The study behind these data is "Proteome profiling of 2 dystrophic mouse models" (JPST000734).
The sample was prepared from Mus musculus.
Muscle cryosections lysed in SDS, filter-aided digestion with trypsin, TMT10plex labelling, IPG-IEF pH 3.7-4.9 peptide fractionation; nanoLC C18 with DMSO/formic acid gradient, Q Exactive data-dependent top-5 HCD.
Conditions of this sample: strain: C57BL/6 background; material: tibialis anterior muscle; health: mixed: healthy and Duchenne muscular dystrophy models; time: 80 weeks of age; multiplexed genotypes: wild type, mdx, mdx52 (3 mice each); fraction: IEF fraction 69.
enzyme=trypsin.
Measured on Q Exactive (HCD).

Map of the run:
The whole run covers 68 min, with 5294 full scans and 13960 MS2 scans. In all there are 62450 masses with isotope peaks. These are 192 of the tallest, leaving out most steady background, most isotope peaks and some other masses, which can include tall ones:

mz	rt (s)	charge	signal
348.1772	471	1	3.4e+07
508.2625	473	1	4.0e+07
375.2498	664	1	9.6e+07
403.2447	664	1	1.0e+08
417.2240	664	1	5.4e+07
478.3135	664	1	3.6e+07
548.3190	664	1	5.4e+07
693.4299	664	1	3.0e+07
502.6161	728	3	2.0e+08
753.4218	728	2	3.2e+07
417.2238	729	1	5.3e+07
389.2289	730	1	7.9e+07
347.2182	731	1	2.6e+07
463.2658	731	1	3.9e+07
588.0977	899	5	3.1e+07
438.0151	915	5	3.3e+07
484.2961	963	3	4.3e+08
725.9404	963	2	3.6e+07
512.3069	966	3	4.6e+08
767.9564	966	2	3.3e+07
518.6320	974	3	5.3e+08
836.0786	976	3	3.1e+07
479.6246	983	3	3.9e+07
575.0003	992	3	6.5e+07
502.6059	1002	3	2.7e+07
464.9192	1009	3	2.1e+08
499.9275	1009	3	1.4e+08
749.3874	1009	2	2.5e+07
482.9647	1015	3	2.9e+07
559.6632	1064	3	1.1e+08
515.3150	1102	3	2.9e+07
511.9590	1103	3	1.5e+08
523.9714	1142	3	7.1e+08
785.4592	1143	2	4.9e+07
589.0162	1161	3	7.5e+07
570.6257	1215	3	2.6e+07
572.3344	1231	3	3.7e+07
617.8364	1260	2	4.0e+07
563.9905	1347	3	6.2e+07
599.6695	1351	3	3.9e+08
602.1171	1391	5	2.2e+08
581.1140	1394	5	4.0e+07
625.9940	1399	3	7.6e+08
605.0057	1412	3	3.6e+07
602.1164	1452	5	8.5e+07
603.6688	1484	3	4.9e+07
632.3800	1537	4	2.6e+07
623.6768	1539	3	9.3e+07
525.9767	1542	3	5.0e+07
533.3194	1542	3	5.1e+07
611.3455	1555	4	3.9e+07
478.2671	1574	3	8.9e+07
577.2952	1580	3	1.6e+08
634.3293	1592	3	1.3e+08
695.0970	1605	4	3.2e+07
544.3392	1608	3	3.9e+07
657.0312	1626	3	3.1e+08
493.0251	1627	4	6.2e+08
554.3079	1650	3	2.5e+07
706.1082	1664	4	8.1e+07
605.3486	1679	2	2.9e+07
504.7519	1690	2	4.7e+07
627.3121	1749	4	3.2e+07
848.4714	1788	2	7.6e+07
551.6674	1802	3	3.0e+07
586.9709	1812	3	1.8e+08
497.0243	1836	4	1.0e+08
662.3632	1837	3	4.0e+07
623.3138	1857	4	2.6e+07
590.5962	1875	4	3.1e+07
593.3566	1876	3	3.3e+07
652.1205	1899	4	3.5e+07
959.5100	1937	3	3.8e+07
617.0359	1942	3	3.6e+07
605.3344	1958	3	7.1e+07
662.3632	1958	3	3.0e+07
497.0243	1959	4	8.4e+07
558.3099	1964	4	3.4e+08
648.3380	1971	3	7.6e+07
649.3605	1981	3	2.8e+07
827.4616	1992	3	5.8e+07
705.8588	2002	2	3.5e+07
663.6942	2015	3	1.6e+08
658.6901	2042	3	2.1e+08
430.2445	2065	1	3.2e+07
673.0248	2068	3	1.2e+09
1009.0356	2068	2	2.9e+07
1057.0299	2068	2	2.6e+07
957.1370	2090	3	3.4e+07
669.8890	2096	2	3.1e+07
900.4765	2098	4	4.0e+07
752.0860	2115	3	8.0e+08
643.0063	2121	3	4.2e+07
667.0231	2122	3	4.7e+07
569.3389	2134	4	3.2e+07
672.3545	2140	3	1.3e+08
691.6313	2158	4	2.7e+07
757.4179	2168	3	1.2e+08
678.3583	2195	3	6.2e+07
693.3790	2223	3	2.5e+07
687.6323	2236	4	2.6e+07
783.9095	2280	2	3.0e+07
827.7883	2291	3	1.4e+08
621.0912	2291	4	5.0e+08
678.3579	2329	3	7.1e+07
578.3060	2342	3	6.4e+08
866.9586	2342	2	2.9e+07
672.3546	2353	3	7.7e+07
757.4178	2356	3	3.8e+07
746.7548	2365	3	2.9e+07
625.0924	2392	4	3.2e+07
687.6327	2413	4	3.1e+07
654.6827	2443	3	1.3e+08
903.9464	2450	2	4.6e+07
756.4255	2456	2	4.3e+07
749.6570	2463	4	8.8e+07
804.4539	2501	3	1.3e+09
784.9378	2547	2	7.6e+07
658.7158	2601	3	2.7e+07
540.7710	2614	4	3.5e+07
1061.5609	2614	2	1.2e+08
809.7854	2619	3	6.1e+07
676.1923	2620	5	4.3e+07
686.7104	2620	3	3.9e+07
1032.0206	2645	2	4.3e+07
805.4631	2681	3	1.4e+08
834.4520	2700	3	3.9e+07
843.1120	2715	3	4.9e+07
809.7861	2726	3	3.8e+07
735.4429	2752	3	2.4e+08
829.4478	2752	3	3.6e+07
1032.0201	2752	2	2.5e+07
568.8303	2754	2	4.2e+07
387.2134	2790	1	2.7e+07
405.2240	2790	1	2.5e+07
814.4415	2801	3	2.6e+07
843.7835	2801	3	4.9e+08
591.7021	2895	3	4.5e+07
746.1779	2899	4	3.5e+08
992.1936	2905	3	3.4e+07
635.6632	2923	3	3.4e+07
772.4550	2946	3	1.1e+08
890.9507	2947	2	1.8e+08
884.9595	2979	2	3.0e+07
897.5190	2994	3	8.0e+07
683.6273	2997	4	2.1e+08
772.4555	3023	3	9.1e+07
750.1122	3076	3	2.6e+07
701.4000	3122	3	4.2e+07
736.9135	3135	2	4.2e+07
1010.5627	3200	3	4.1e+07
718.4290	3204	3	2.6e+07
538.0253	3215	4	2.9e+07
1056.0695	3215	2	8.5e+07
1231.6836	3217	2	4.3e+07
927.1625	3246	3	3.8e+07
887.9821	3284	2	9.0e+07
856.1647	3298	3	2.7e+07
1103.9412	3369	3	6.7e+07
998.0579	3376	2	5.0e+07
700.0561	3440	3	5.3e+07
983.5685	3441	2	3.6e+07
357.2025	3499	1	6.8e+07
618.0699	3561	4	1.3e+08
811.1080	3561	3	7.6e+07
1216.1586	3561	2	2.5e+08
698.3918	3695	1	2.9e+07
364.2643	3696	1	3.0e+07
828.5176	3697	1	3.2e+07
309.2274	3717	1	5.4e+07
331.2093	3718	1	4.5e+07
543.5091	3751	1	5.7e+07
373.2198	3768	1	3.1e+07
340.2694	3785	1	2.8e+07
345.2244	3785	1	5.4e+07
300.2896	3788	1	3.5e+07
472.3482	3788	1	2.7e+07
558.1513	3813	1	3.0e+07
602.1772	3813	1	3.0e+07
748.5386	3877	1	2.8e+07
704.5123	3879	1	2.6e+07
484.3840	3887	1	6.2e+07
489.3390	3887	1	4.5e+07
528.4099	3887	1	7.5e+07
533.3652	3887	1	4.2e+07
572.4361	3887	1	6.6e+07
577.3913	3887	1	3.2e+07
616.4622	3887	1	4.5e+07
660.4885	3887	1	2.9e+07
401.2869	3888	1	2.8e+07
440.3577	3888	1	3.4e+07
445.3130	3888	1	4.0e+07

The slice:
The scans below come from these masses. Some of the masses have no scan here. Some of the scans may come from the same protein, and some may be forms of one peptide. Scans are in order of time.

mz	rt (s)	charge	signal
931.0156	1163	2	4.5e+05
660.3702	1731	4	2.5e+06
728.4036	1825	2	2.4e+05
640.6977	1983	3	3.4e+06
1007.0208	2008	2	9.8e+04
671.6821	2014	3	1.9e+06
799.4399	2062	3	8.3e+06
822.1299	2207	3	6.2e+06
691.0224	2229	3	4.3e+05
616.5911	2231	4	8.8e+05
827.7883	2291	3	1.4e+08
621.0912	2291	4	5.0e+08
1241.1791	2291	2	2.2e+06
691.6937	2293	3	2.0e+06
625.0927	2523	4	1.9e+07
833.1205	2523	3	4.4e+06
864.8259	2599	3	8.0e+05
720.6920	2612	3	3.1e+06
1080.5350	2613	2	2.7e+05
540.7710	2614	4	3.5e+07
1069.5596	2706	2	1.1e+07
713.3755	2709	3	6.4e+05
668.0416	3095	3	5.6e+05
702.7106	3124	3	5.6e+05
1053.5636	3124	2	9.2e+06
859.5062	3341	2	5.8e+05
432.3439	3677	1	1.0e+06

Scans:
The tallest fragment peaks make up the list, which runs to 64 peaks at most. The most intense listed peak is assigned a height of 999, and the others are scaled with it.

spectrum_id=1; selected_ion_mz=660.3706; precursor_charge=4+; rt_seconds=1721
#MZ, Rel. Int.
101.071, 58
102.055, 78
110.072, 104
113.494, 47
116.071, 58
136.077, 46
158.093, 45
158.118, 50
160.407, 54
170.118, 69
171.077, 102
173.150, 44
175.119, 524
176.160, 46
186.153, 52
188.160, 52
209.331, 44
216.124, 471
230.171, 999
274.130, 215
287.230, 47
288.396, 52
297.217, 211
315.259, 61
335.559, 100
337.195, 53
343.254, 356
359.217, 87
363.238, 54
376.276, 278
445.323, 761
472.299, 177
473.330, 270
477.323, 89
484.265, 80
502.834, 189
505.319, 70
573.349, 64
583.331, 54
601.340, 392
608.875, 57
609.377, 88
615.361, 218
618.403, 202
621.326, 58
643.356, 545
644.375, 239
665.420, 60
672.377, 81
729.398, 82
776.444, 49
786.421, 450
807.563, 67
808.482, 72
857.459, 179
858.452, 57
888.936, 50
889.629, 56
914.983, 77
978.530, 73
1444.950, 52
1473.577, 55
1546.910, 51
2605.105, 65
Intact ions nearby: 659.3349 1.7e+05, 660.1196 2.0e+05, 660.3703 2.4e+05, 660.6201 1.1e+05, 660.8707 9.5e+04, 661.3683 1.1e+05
Assignment: [+229.1629]-LEEAGGATSAQIEM[+15.9949]N[+0.9840]K[+229.1629]K[+229.1629]R picked at isotope +1 [0.90]
Source protein: Myosin-4 (Myh4, Q5SX39) (or a close relative)
Annotated peaks:
101.071	Imm-Q
102.055	Imm-E
158.093	y1-NH3
175.119	y1
230.171	cleaved tag
297.217	y3^3
315.259	a1
335.559	y4^3
343.254	b1
445.323	y3^2
472.299	b2
502.834	y4^2
573.349	a3
583.331	b3-H2O
601.340	b3
672.377	b4
729.398	b5
786.421	b6
857.459	b7
889.629	y3

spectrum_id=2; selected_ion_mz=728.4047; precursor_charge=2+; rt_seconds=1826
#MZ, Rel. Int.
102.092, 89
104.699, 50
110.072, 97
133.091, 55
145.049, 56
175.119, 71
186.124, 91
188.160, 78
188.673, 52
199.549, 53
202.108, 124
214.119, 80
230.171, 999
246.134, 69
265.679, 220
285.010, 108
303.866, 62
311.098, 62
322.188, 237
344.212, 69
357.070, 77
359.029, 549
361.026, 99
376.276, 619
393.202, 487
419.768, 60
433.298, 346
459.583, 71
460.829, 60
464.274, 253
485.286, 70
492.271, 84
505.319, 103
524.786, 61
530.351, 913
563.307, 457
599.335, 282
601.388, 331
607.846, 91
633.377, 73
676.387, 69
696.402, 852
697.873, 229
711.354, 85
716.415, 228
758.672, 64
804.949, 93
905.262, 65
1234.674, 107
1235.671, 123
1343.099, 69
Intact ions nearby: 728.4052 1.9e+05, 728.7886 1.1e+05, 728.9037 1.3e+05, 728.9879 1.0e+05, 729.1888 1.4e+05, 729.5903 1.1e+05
Assignment: [+229.1629]-M[+31.9898]VALM[+15.9949]QEK[+229.1629] [0.90]
Source protein: Myosin-4 (Myh4, Q5SX39) (or a close relative)
Annotated peaks:
230.171	cleaved tag
376.276	y1
393.202	b1
464.274	a2
492.271	b2
505.319	y2
563.307	b3
633.377	y3
676.387	b4
696.402	precursor-CH4SO^2
716.415	y4-CH4SO

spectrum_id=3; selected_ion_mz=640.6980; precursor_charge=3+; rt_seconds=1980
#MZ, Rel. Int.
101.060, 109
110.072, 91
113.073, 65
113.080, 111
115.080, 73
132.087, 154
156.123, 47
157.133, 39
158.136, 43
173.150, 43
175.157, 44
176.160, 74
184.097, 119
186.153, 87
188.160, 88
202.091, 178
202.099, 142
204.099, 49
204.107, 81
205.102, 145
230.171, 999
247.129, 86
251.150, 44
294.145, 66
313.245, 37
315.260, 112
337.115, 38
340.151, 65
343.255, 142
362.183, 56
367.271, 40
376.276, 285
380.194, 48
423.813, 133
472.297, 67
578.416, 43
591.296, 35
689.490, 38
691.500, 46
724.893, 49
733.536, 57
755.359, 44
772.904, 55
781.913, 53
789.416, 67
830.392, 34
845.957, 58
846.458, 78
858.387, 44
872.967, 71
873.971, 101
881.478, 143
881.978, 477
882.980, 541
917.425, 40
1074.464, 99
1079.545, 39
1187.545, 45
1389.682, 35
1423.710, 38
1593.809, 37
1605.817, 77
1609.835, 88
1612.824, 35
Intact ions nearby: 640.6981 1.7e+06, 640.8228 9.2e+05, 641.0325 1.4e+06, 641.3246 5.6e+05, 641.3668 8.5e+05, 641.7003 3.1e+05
Assignment: [+229.1629]-LED[-18.0106]EC[+57.0215]SELK[+229.1629]K[+229.1629] [0.75] / [+229.1629]-LEDE[-18.0106]C[+57.0215]SELK[+229.1629]K[+229.1629] [0.10] / another sequence or form [0.15]
Source protein: Myosin-4 (Myh4, Q5SX39) (or a close relative)
Annotated peaks (first sequence):
230.171	cleaved tag
315.260	a1
343.255	b1
367.271	y2^2
376.276	y1
423.813	y3^2
472.297	b2
724.893	y8^2
733.536	y2
772.904	b9^2
789.416	y9^2
830.392	a5
858.387	b5
1074.464	b7
1187.545	b8

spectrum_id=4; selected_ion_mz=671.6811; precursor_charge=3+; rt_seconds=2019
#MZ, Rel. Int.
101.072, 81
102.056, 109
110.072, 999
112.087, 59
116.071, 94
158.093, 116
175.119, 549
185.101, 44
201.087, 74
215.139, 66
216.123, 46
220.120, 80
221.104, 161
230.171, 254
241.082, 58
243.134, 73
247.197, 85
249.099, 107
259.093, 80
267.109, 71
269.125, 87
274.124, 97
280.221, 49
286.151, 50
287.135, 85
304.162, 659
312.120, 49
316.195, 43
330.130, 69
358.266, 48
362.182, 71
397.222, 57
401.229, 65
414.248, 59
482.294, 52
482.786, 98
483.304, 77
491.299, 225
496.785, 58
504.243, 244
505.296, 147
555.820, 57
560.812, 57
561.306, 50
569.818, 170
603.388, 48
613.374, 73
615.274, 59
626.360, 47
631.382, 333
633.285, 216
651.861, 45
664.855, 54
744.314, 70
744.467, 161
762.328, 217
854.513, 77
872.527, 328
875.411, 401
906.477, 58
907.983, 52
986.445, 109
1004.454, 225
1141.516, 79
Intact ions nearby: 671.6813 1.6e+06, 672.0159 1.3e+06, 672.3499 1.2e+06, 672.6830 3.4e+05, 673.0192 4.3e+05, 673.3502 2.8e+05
Assignment: [+229.1629]-CRRVQHELEEAEER [0.99]
Source protein: a variant or close relative of Myosin-4 (Myh4, Q5SX39)
Annotated peaks:
101.072	Imm-Q
102.056	Imm-E
110.072	Imm-H
112.087	Imm-R-NH3
158.093	y1-NH3
175.119	y1
201.087	internal EA
215.139	internal EL-CO
230.171	cleaved tag
241.082	internal EE-H2O
243.134	internal EL
249.099	internal HE-H2O
259.093	internal EE
267.109	internal HE
286.151	y2-H2O
287.135	y2-NH3
304.162	y2
312.120	internal EEA-H2O
330.130	internal EEA
504.243	y4
615.274	y5-H2O
633.285	y5
744.314	y6-H2O
762.328	y6
875.411	y7
986.445	y8-H2O
1004.454	y8
1141.516	y9

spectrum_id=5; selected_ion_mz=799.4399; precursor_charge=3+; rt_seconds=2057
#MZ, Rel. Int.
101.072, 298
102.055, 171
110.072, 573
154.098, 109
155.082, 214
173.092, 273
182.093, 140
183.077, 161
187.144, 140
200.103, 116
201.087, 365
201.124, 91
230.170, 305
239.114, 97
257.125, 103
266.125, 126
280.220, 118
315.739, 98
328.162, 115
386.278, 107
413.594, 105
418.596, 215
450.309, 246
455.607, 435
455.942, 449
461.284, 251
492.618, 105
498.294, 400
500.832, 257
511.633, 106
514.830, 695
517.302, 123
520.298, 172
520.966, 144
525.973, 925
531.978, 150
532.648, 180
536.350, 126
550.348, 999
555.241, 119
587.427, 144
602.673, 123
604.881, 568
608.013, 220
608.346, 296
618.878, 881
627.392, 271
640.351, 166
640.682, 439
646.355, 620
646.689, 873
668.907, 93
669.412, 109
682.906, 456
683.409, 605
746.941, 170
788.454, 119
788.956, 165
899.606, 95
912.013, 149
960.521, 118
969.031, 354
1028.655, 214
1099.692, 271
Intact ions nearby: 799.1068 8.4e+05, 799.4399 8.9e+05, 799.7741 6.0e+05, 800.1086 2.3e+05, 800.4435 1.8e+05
Assignment: [+229.1629]-K[+229.1629]ALQEAHQQTLDDLQAE [0.90]
Source protein: Myosin-4 (Myh4, Q5SX39) (or a close relative)
Annotated peaks:
101.072	Imm-Q
102.055	Imm-E
110.072	Imm-H
201.087	y2-H2O
230.170	cleaved tag
386.278	b3^2
450.309	b4^2
514.830	b5^2
550.348	b6^2
587.427	b1
618.878	b7^2
682.906	b8^2
683.409	b8^2 iso1
746.941	b9^2
788.454	b10-H2O^2
788.956	b10-NH3^2
899.606	b4
960.521	b13-NH3^2
969.031	b13^2
1028.655	b5
1099.692	b6

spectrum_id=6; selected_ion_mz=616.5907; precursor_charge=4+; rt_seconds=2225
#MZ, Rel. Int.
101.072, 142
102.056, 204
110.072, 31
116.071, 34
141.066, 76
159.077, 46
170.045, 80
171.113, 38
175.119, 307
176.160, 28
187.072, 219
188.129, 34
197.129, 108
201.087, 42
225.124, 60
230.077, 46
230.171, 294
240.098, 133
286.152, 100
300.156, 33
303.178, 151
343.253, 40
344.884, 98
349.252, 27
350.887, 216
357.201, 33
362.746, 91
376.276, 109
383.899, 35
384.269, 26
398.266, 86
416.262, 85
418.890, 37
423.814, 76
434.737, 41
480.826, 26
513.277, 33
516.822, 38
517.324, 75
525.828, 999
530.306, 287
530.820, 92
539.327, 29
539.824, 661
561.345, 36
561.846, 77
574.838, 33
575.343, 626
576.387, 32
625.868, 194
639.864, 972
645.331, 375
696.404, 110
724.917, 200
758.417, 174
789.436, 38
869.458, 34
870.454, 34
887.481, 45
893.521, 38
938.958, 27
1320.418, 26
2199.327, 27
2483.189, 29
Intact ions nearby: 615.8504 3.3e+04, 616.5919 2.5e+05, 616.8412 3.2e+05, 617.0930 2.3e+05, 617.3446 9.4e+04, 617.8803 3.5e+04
Assignment: [+229.1629]-K[+229.1629]HAD[-18.0106]SVAELGEQIDNLQR [0.55] / [+229.1629]-K[+229.1629]HADS[-18.0106]VAELGEQIDNLQR [0.30]
Source protein: Myosin-4 (Myh4, Q5SX39) (or a close relative)
Annotated peaks (first sequence):
101.072	Imm-Q
102.056	Imm-E
110.072	Imm-H
159.077	internal GE-CO
171.113	internal VA
175.119	y1
187.072	internal GE
201.087	internal AE
230.077	internal DN
230.171	cleaved tag
286.152	y2-NH3
300.156	internal VAE
303.178	y2
362.746	b2^2
383.899	b7^3
398.266	b3^2
416.262	y3
434.737	y7-H2O^2
513.277	y4-NH3
530.306	y4
530.820	b6-H2O^2
539.824	b6^2
575.343	b7^2
639.864	b8^2
645.331	y5
696.404	b9^2
724.917	b10^2
758.417	y6
789.436	b11^2
938.958	y17^2

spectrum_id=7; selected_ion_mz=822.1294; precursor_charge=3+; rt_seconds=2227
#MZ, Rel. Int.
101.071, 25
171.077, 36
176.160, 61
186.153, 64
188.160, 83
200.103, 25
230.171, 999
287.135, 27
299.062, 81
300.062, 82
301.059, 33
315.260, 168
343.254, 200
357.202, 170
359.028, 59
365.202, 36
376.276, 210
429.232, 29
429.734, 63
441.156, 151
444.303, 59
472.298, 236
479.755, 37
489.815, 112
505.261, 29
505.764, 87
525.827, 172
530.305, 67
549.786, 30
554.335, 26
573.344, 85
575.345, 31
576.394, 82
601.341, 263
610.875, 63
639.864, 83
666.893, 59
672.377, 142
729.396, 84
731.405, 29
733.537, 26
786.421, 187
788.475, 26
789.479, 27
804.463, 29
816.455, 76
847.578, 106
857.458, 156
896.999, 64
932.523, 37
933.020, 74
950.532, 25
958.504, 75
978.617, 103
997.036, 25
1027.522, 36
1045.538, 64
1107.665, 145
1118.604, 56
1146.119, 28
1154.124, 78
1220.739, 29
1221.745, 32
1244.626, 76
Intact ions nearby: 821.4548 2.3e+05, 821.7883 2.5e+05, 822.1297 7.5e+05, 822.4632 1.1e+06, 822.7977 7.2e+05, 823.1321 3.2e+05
Assignment: [+229.1629]-LEEAGGATSAQIEMNK[+229.1629]K[+229.1629] [0.99]
Source protein: Myosin-4 (Myh4, Q5SX39) (or a close relative)
Annotated peaks:
101.071	Imm-Q
200.103	internal AQ
230.171	cleaved tag
287.135	internal SAQ
315.260	a1
343.254	b1
376.276	y1
444.303	a2
472.298	b2
489.815	y4^2
554.335	y5^2
573.344	a3
601.341	b3
610.875	y6^2
672.377	b4
729.396	b5
733.537	y2
786.421	b6
804.463	y10^2
816.455	precursor-NH3^3
847.578	y3
857.458	b7
896.999	y13^2
932.523	y14^2
933.020	y14^2 iso1
958.504	b8
978.617	y4
997.036	y15^2
1027.522	b9-H2O
1045.538	b9
1107.665	y5
1220.739	y6
1221.745	y6 iso1
1244.626	b11

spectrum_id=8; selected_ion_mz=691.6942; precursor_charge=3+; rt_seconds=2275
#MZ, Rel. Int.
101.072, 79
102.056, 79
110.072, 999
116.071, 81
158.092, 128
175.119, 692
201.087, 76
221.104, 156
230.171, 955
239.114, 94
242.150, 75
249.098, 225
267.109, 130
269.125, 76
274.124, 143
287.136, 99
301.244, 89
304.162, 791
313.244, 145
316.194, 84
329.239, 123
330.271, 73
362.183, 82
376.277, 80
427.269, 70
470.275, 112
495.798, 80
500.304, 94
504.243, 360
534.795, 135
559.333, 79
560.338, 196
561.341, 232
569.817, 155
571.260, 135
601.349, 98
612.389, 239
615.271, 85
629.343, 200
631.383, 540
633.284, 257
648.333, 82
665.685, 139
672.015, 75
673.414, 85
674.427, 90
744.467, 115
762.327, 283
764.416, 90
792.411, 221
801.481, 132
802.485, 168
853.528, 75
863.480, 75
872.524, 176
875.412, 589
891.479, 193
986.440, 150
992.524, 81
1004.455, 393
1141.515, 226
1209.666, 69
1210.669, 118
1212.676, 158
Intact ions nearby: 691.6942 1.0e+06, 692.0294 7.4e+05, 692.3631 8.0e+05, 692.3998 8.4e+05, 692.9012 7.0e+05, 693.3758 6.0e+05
Assignment: [+229.1629]-C[+57.0215]RRVQHELEEAEER picked at isotope +3 [0.90]
Source protein: a variant or close relative of Myosin-4 (Myh4, Q5SX39)
Annotated peaks:
101.072	Imm-Q
102.056	Imm-E
110.072	Imm-H
158.092	y1-NH3
175.119	y1
201.087	internal EA
230.171	cleaved tag
239.114	internal HE-CO
249.098	internal HE-H2O
267.109	internal HE
287.136	y2-NH3
304.162	y2
504.243	y4
571.260	y9^2
615.271	y5-H2O
633.284	y5
762.327	y6
875.412	y7
986.440	y8-H2O
1004.455	y8
1141.515	y9

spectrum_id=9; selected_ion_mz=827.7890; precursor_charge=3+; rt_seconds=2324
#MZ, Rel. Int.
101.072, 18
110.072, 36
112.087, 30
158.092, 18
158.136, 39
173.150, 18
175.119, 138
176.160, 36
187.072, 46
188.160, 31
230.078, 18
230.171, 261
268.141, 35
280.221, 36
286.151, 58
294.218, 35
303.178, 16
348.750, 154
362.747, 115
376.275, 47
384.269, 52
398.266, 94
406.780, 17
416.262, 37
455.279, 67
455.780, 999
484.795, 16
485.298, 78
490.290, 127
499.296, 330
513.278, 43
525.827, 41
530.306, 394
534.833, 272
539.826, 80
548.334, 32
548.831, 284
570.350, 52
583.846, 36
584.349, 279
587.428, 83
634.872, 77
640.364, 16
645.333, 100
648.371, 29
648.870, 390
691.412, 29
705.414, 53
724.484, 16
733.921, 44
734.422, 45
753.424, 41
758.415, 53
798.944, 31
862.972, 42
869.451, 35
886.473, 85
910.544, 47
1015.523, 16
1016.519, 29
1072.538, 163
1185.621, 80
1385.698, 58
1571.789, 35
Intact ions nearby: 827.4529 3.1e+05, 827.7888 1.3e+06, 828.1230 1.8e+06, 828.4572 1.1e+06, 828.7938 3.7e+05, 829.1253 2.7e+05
Assignment: [+229.1629]-K[+229.1629]HADSVAELGEQIDNLQR [0.99]
Source protein: Myosin-4 (Myh4, Q5SX39) (or a close relative)
Annotated peaks:
101.072	Imm-Q
110.072	Imm-H
112.087	Imm-R-NH3
158.092	y1-NH3
175.119	y1
187.072	internal AD
230.078	internal DN
230.171	cleaved tag
286.151	y2-NH3
294.218	b1^2
303.178	y2
362.747	b2^2
398.266	b3^2
416.262	y3
455.780	b4^2
490.290	b5-H2O^2
499.296	b5^2
513.278	y4-NH3
530.306	y4
539.826	b6-H2O^2
548.831	b6^2
584.349	b7^2
587.428	b1
645.333	y5
648.870	b8^2
705.414	b9^2
724.484	b2
733.921	b10^2
734.422	b10^2 iso1
758.415	y6
869.451	y7-NH3
886.473	y7
910.544	b4
1015.523	y8
1072.538	y9
1185.621	y10
1385.698	y12

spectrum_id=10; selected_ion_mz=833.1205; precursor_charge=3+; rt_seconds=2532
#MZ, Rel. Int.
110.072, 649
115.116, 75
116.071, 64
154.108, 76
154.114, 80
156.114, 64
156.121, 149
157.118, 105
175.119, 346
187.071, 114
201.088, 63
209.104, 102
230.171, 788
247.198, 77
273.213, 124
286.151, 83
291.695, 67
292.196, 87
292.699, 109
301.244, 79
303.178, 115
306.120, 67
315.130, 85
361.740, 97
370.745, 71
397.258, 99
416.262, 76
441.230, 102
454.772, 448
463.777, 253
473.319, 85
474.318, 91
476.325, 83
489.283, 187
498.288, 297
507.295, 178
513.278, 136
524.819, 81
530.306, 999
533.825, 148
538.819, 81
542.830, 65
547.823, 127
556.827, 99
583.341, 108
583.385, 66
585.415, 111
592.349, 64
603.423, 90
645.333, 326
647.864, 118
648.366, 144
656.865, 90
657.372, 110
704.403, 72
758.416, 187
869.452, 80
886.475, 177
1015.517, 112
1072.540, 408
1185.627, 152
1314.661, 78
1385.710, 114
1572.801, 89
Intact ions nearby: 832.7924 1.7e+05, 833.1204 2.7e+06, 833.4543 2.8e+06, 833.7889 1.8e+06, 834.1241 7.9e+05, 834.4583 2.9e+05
Compared with scan 9, the neutral mass is about 15.99 Da heavier. Shared peaks include that scan's y4, y5, y6, y7, y8, y9, y10 and y12. Shifted by that mass, divided by the ion's charge: that scan's b2^2 to 370.745, b4^2 to 463.777, b5^2 to 507.295, b6^2 to 556.827, b7^2 to 592.349.
Assignment: [+229.1629]-K[+229.1629]H[+15.9949]ADSVAELGEQIDNLQR [0.90]
Source protein: Myosin-4 (Myh4, Q5SX39) (or a close relative)
Annotated peaks:
110.072	Imm-H
175.119	y1
187.071	internal AD
201.088	internal AE
230.171	cleaved tag
286.151	y2-NH3
303.178	y2
315.130	internal GEQ
361.740	b2-H2O^2
370.745	b2^2
397.258	b3-H2O^2
416.262	y3
454.772	b4-H2O^2
463.777	b4^2
498.288	b5-H2O^2
507.295	b5^2
513.278	y4-NH3
530.306	y4
547.823	b6-H2O^2
556.827	b6^2
583.341	b7-H2O^2
592.349	b7^2
645.333	y5
647.864	b8-H2O^2
648.366	b8-H2O^2 iso1
656.865	b8^2
657.372	b8^2 iso1
704.403	b9-H2O^2
758.416	y6
869.452	y7-NH3
886.475	y7
1015.517	y8
1072.540	y9
1185.627	y10
1314.661	y11
1385.710	y12

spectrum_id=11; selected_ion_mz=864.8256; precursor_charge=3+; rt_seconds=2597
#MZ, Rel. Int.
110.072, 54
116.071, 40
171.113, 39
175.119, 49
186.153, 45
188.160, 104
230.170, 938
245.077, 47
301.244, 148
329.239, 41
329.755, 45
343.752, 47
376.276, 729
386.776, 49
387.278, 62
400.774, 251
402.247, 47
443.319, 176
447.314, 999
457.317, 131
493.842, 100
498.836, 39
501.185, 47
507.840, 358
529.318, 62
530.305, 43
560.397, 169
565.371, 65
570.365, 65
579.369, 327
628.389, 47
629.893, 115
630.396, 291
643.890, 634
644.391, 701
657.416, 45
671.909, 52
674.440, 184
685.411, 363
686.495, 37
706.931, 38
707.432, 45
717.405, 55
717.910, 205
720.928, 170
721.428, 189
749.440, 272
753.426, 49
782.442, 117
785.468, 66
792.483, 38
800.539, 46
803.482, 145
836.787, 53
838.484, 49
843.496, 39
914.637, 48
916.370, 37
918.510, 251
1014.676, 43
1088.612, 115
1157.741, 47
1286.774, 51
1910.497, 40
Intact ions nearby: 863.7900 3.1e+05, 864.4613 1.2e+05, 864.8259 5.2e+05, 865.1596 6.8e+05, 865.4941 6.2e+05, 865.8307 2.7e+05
Assignment: [+229.1629]-VK[+229.1629]NLTE[+14.0157]EM[+15.9949]AGLDENIAK[+229.1629] [0.90]
Source protein: Myosin-4 (Myh4, Q5SX39) (or a close relative)
Annotated peaks:
171.113	internal GL
230.170	cleaved tag
245.077	internal DE
301.244	a1
329.239	b1
343.752	b2^2
376.276	y1
400.774	b3^2
402.247	y5^2
447.314	y2
457.317	b4^2
498.836	b5-H2O^2
507.840	b5^2
560.397	y3
570.365	b6-H2O^2
579.369	b6^2
643.890	b7^2
644.391	b7^2 iso1
657.416	y4-NH3
674.440	y4
686.495	b2
717.405	b8^2
785.468	y5-H2O
800.539	b3
803.482	y5
843.496	precursor-CH4SO^3
918.510	y6
1014.676	b5
1088.612	y8
1157.741	b6
1286.774	b7

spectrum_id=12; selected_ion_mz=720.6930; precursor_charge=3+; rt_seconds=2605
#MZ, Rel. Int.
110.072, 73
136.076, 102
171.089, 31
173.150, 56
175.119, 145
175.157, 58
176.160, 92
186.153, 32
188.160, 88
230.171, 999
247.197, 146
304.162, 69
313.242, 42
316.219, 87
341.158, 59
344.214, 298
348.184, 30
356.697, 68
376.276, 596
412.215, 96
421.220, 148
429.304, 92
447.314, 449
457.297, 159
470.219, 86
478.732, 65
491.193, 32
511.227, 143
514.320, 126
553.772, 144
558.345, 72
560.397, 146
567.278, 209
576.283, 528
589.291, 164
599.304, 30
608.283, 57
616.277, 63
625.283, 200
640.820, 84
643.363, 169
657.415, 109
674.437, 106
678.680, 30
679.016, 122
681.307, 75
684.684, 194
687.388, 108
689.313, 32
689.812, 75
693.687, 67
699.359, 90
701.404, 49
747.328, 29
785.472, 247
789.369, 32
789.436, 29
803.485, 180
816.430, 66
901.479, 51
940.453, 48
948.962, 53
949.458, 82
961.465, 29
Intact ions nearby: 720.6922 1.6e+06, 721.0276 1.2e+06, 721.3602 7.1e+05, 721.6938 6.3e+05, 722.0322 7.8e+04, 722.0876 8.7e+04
Relative to scan 11, this peptide measures about 432.40 Da lighter. Recurring here: that scan's y1, y2, y3, y4 and y5.
Assignment: [+229.1629]-NLTEEM[+15.9949]AGLDENIAK[+229.1629] + a calcium ion in place of two protons (+37.947 Da) (site open) [0.90]
Source protein: Myosin-4 (Myh4, Q5SX39) (or a close relative)
Annotated peaks:
230.171	cleaved tag
316.219	a1
344.214	b1
376.276	y1
429.304	a2
447.314	y2
457.297	b2
470.219	y6-NH3^2
478.732	y6^2
558.345	b3
560.397	y3
599.304	y9^2
657.415	y4-NH3
674.437	y4
687.388	b4
699.359	precursor-CH4SO^3
785.472	y5-H2O
803.485	y5
816.430	b5

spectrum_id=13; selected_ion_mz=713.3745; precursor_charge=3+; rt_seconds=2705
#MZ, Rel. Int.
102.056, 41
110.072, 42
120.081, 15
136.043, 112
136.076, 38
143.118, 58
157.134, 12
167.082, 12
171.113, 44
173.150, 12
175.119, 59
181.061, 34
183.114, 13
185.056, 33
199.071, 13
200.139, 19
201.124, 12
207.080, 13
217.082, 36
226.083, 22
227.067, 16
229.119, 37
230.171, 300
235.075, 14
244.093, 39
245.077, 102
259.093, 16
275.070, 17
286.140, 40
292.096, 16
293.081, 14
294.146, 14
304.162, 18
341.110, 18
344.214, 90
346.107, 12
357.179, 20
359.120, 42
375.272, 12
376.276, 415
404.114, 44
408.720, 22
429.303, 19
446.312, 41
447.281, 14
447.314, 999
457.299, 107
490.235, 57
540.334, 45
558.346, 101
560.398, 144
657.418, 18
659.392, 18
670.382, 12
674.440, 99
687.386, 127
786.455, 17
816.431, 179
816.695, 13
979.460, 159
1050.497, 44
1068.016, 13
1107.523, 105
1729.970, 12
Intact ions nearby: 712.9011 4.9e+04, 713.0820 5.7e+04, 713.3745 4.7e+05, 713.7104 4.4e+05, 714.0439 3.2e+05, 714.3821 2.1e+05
Relative to scan 12, the neutral mass is about 21.96 Da lighter. Shared peaks include that scan's b2, b3, b4, b5, y1, y2, y3 and y4.
Assignment: [+229.1629]-NLTEEM[+31.9898]AGLDENIAK[+229.1629] [0.90]
Source protein: Myosin-4 (Myh4, Q5SX39) (or a close relative)
Annotated peaks:
102.056	Imm-E
143.118	internal GL-CO
171.113	internal GL
201.124	internal LD-CO
207.080	internal M[+31.9898]A-CO
217.082	internal DE-CO
226.083	internal EN-H2O
227.067	internal DE-H2O
229.119	internal LD
230.171	cleaved tag
235.075	internal M[+31.9898]A
244.093	internal EN
245.077	internal DE
259.093	internal EE
275.070	internal EM[+31.9898]-H2O
286.140	internal GLD
292.096	internal M[+31.9898]AG
293.081	internal EM[+31.9898]
341.110	internal DEN-H2O
344.214	b1
357.179	internal ENI
359.120	internal DEN
376.276	y1
429.303	a2
447.314	y2
457.299	b2
540.334	b3-H2O
558.346	b3
560.398	y3
657.418	y4-NH3
659.392	a4
674.440	y4
687.386	b4
786.455	y5-NH3
816.431	b5
979.460	b6
1050.497	b7
1107.523	b8

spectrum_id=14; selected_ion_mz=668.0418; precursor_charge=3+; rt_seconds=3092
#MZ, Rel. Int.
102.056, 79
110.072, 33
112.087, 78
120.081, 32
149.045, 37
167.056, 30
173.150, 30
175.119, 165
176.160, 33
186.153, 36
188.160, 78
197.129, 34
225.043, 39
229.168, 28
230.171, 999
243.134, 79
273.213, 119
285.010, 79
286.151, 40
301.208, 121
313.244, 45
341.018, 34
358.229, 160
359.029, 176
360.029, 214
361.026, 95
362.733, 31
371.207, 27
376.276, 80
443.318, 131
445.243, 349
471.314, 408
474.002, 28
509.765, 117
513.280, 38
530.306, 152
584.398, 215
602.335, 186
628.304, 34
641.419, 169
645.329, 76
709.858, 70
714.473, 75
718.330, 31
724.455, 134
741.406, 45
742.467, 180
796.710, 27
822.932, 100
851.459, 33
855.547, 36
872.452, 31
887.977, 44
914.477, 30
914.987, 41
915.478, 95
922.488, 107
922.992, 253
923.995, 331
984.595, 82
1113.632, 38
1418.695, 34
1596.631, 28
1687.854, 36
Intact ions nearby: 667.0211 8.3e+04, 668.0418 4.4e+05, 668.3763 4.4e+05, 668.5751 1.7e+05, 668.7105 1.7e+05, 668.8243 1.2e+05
Assignment: [+229.1629]-AGLLGTLEEMRD[-18.0106]EK[+229.1629] [0.80] / [+229.1629]-AGLLGTLEEMRDE[-18.0106]K[+229.1629] [0.10]
Source protein: Myosin-4 (Myh4, Q5SX39)
Annotated peaks (first sequence):
102.056	Imm-E
112.087	Imm-R-NH3
230.171	cleaved tag
243.134	internal LE
273.213	a1
301.208	b1
358.229	b2
371.207	y4-NH3^2
376.276	y1
443.318	a3
445.243	y5^2
471.314	b3
509.765	y6^2
584.398	b4
602.335	y3
641.419	b5
709.858	y10^2
714.473	a6
724.455	b6-H2O
741.406	y4-NH3
742.467	b6
851.459	y13^2
855.547	b7
872.452	y5-NH3
984.595	b8
1113.632	b9

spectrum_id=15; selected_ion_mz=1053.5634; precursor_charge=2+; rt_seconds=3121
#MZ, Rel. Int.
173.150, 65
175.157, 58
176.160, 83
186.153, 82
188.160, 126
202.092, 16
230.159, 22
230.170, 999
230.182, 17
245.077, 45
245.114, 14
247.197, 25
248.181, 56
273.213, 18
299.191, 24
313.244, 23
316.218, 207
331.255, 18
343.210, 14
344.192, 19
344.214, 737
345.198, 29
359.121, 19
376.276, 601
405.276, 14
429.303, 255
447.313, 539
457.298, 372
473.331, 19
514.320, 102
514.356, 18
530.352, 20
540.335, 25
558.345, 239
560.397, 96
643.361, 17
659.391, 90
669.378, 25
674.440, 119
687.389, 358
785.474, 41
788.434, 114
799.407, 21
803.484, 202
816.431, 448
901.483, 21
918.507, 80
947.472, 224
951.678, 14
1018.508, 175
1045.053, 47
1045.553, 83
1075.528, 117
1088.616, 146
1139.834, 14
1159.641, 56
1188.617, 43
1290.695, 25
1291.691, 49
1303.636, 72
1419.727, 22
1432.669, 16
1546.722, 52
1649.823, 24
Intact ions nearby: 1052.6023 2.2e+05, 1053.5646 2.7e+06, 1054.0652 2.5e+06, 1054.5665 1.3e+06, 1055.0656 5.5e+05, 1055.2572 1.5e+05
Against scan 13, this peptide measures about 31.99 Da lighter. Recurring here: that scan's b2, b3, b4, b5, y1, y2, y3 and y4. Moved by the same mass: that scan's b6 to 947.472, b7 to 1018.508, b8 to 1075.528.
Assignment: [+229.1629]-NLTEEMAGLDENIAK[+229.1629] [0.99]
Source protein: Myosin-4 (Myh4, Q5SX39) (or a close relative)
Annotated peaks:
230.170	cleaved tag
245.077	internal DE
316.218	a1
344.214	b1
359.121	internal DEN
376.276	y1
429.303	a2
447.313	y2
457.298	b2
530.352	a3
540.335	b3-H2O
558.345	b3
560.397	y3
659.391	a4
669.378	b4-H2O
674.440	y4
687.389	b4
785.474	y5-H2O
788.434	a5
799.407	b5-NH3
803.484	y5
816.431	b5
901.483	y6-NH3
918.507	y6
947.472	b6
1018.508	b7
1045.053	precursor-NH3^2
1045.553	precursor-NH3^2 iso1
1075.528	b8
1088.616	y8
1188.617	b9
1290.695	y10
1303.636	b10
1419.727	y11
1546.722	b12
1649.823	y13

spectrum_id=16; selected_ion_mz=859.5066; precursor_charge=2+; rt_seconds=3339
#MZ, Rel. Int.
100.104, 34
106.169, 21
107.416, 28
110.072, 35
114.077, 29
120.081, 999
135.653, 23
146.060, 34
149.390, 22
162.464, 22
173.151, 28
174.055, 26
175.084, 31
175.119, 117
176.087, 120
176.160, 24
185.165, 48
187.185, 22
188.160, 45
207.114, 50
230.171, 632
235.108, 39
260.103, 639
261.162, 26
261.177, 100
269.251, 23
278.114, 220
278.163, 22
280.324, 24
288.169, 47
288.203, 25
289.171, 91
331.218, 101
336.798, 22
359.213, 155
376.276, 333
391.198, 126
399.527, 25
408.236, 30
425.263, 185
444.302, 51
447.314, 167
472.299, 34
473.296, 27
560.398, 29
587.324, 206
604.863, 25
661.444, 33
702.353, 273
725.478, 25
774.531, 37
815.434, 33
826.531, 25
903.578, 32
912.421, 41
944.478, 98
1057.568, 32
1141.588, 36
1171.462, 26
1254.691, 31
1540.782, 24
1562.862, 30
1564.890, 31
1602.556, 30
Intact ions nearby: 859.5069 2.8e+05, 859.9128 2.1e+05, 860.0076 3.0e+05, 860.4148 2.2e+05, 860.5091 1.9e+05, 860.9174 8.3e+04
Assignment: unidentified

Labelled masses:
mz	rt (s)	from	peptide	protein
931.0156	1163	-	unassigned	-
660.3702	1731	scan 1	[+229.1629]-LEEAGGATSAQIEM[+15.9949]N[+0.9840]K[+229.1629]K[+229.1629]R picked at isotope +1	Myh4 (or a close relative)
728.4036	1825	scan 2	[+229.1629]-M[+31.9898]VALM[+15.9949]QEK[+229.1629]	Myh4 (or a close relative)
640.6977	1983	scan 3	[+229.1629]-LED[-18.0106]EC[+57.0215]SELK[+229.1629]K[+229.1629] (site uncertain)	Myh4 (or a close relative)
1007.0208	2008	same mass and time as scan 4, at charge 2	[+229.1629]-CRRVQHELEEAEER	a variant or close relative of Myh4
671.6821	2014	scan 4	[+229.1629]-CRRVQHELEEAEER	a variant or close relative of Myh4
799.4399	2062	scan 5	[+229.1629]-K[+229.1629]ALQEAHQQTLDDLQAE	Myh4 (or a close relative)
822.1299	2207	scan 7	[+229.1629]-LEEAGGATSAQIEMNK[+229.1629]K[+229.1629]	Myh4 (or a close relative)
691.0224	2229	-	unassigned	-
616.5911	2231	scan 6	[+229.1629]-K[+229.1629]HAD[-18.0106]SVAELGEQIDNLQR (site uncertain)	Myh4 (or a close relative)
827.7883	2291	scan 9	[+229.1629]-K[+229.1629]HADSVAELGEQIDNLQR	Myh4 (or a close relative)
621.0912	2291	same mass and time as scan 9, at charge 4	[+229.1629]-K[+229.1629]HADSVAELGEQIDNLQR	Myh4 (or a close relative)
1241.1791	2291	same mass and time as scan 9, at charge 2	[+229.1629]-K[+229.1629]HADSVAELGEQIDNLQR	Myh4 (or a close relative)
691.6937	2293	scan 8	[+229.1629]-C[+57.0215]RRVQHELEEAEER picked at isotope +3	a variant or close relative of Myh4
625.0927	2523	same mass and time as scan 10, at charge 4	[+229.1629]-K[+229.1629]H[+15.9949]ADSVAELGEQIDNLQR	Myh4 (or a close relative)
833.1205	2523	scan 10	[+229.1629]-K[+229.1629]H[+15.9949]ADSVAELGEQIDNLQR	Myh4 (or a close relative)
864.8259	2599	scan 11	[+229.1629]-VK[+229.1629]NLTE[+14.0157]EM[+15.9949]AGLDENIAK[+229.1629]	Myh4 (or a close relative)
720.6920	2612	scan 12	[+229.1629]-NLTEEM[+15.9949]AGLDENIAK[+229.1629] + a calcium ion in place of two protons (+37.947 Da) (site open)	Myh4 (or a close relative)
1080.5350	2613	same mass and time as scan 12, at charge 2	[+229.1629]-NLTEEM[+15.9949]AGLDENIAK[+229.1629], carrying a calcium ion in place of two protons (+37.947 Da) at an undetermined site	Myh4 (or a close relative)
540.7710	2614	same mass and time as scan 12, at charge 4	[+229.1629]-NLTEEM[+15.9949]AGLDENIAK[+229.1629] with a calcium ion in place of two protons (+37.947 Da); the site is not settled	Myh4 (or a close relative)
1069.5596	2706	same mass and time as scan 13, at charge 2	[+229.1629]-NLTEEM[+31.9898]AGLDENIAK[+229.1629]	Myh4 (or a close relative)
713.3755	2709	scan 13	[+229.1629]-NLTEEM[+31.9898]AGLDENIAK[+229.1629]	Myh4 (or a close relative)
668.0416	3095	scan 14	[+229.1629]-AGLLGTLEEMRD[-18.0106]EK[+229.1629] (site uncertain)	Myh4
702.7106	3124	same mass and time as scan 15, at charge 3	[+229.1629]-NLTEEMAGLDENIAK[+229.1629]	Myh4 (or a close relative)
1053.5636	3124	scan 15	[+229.1629]-NLTEEMAGLDENIAK[+229.1629]	Myh4 (or a close relative)
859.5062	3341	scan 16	unassigned	-
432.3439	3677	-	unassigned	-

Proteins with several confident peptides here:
- Scans 1, 2, 3, 4, 5, 6, 7, 8, 9, 10, 11, 12, 13, 14 and 15: 10 peptides of Myosin-4 (Myh4, Q5SX39) or of its close relatives.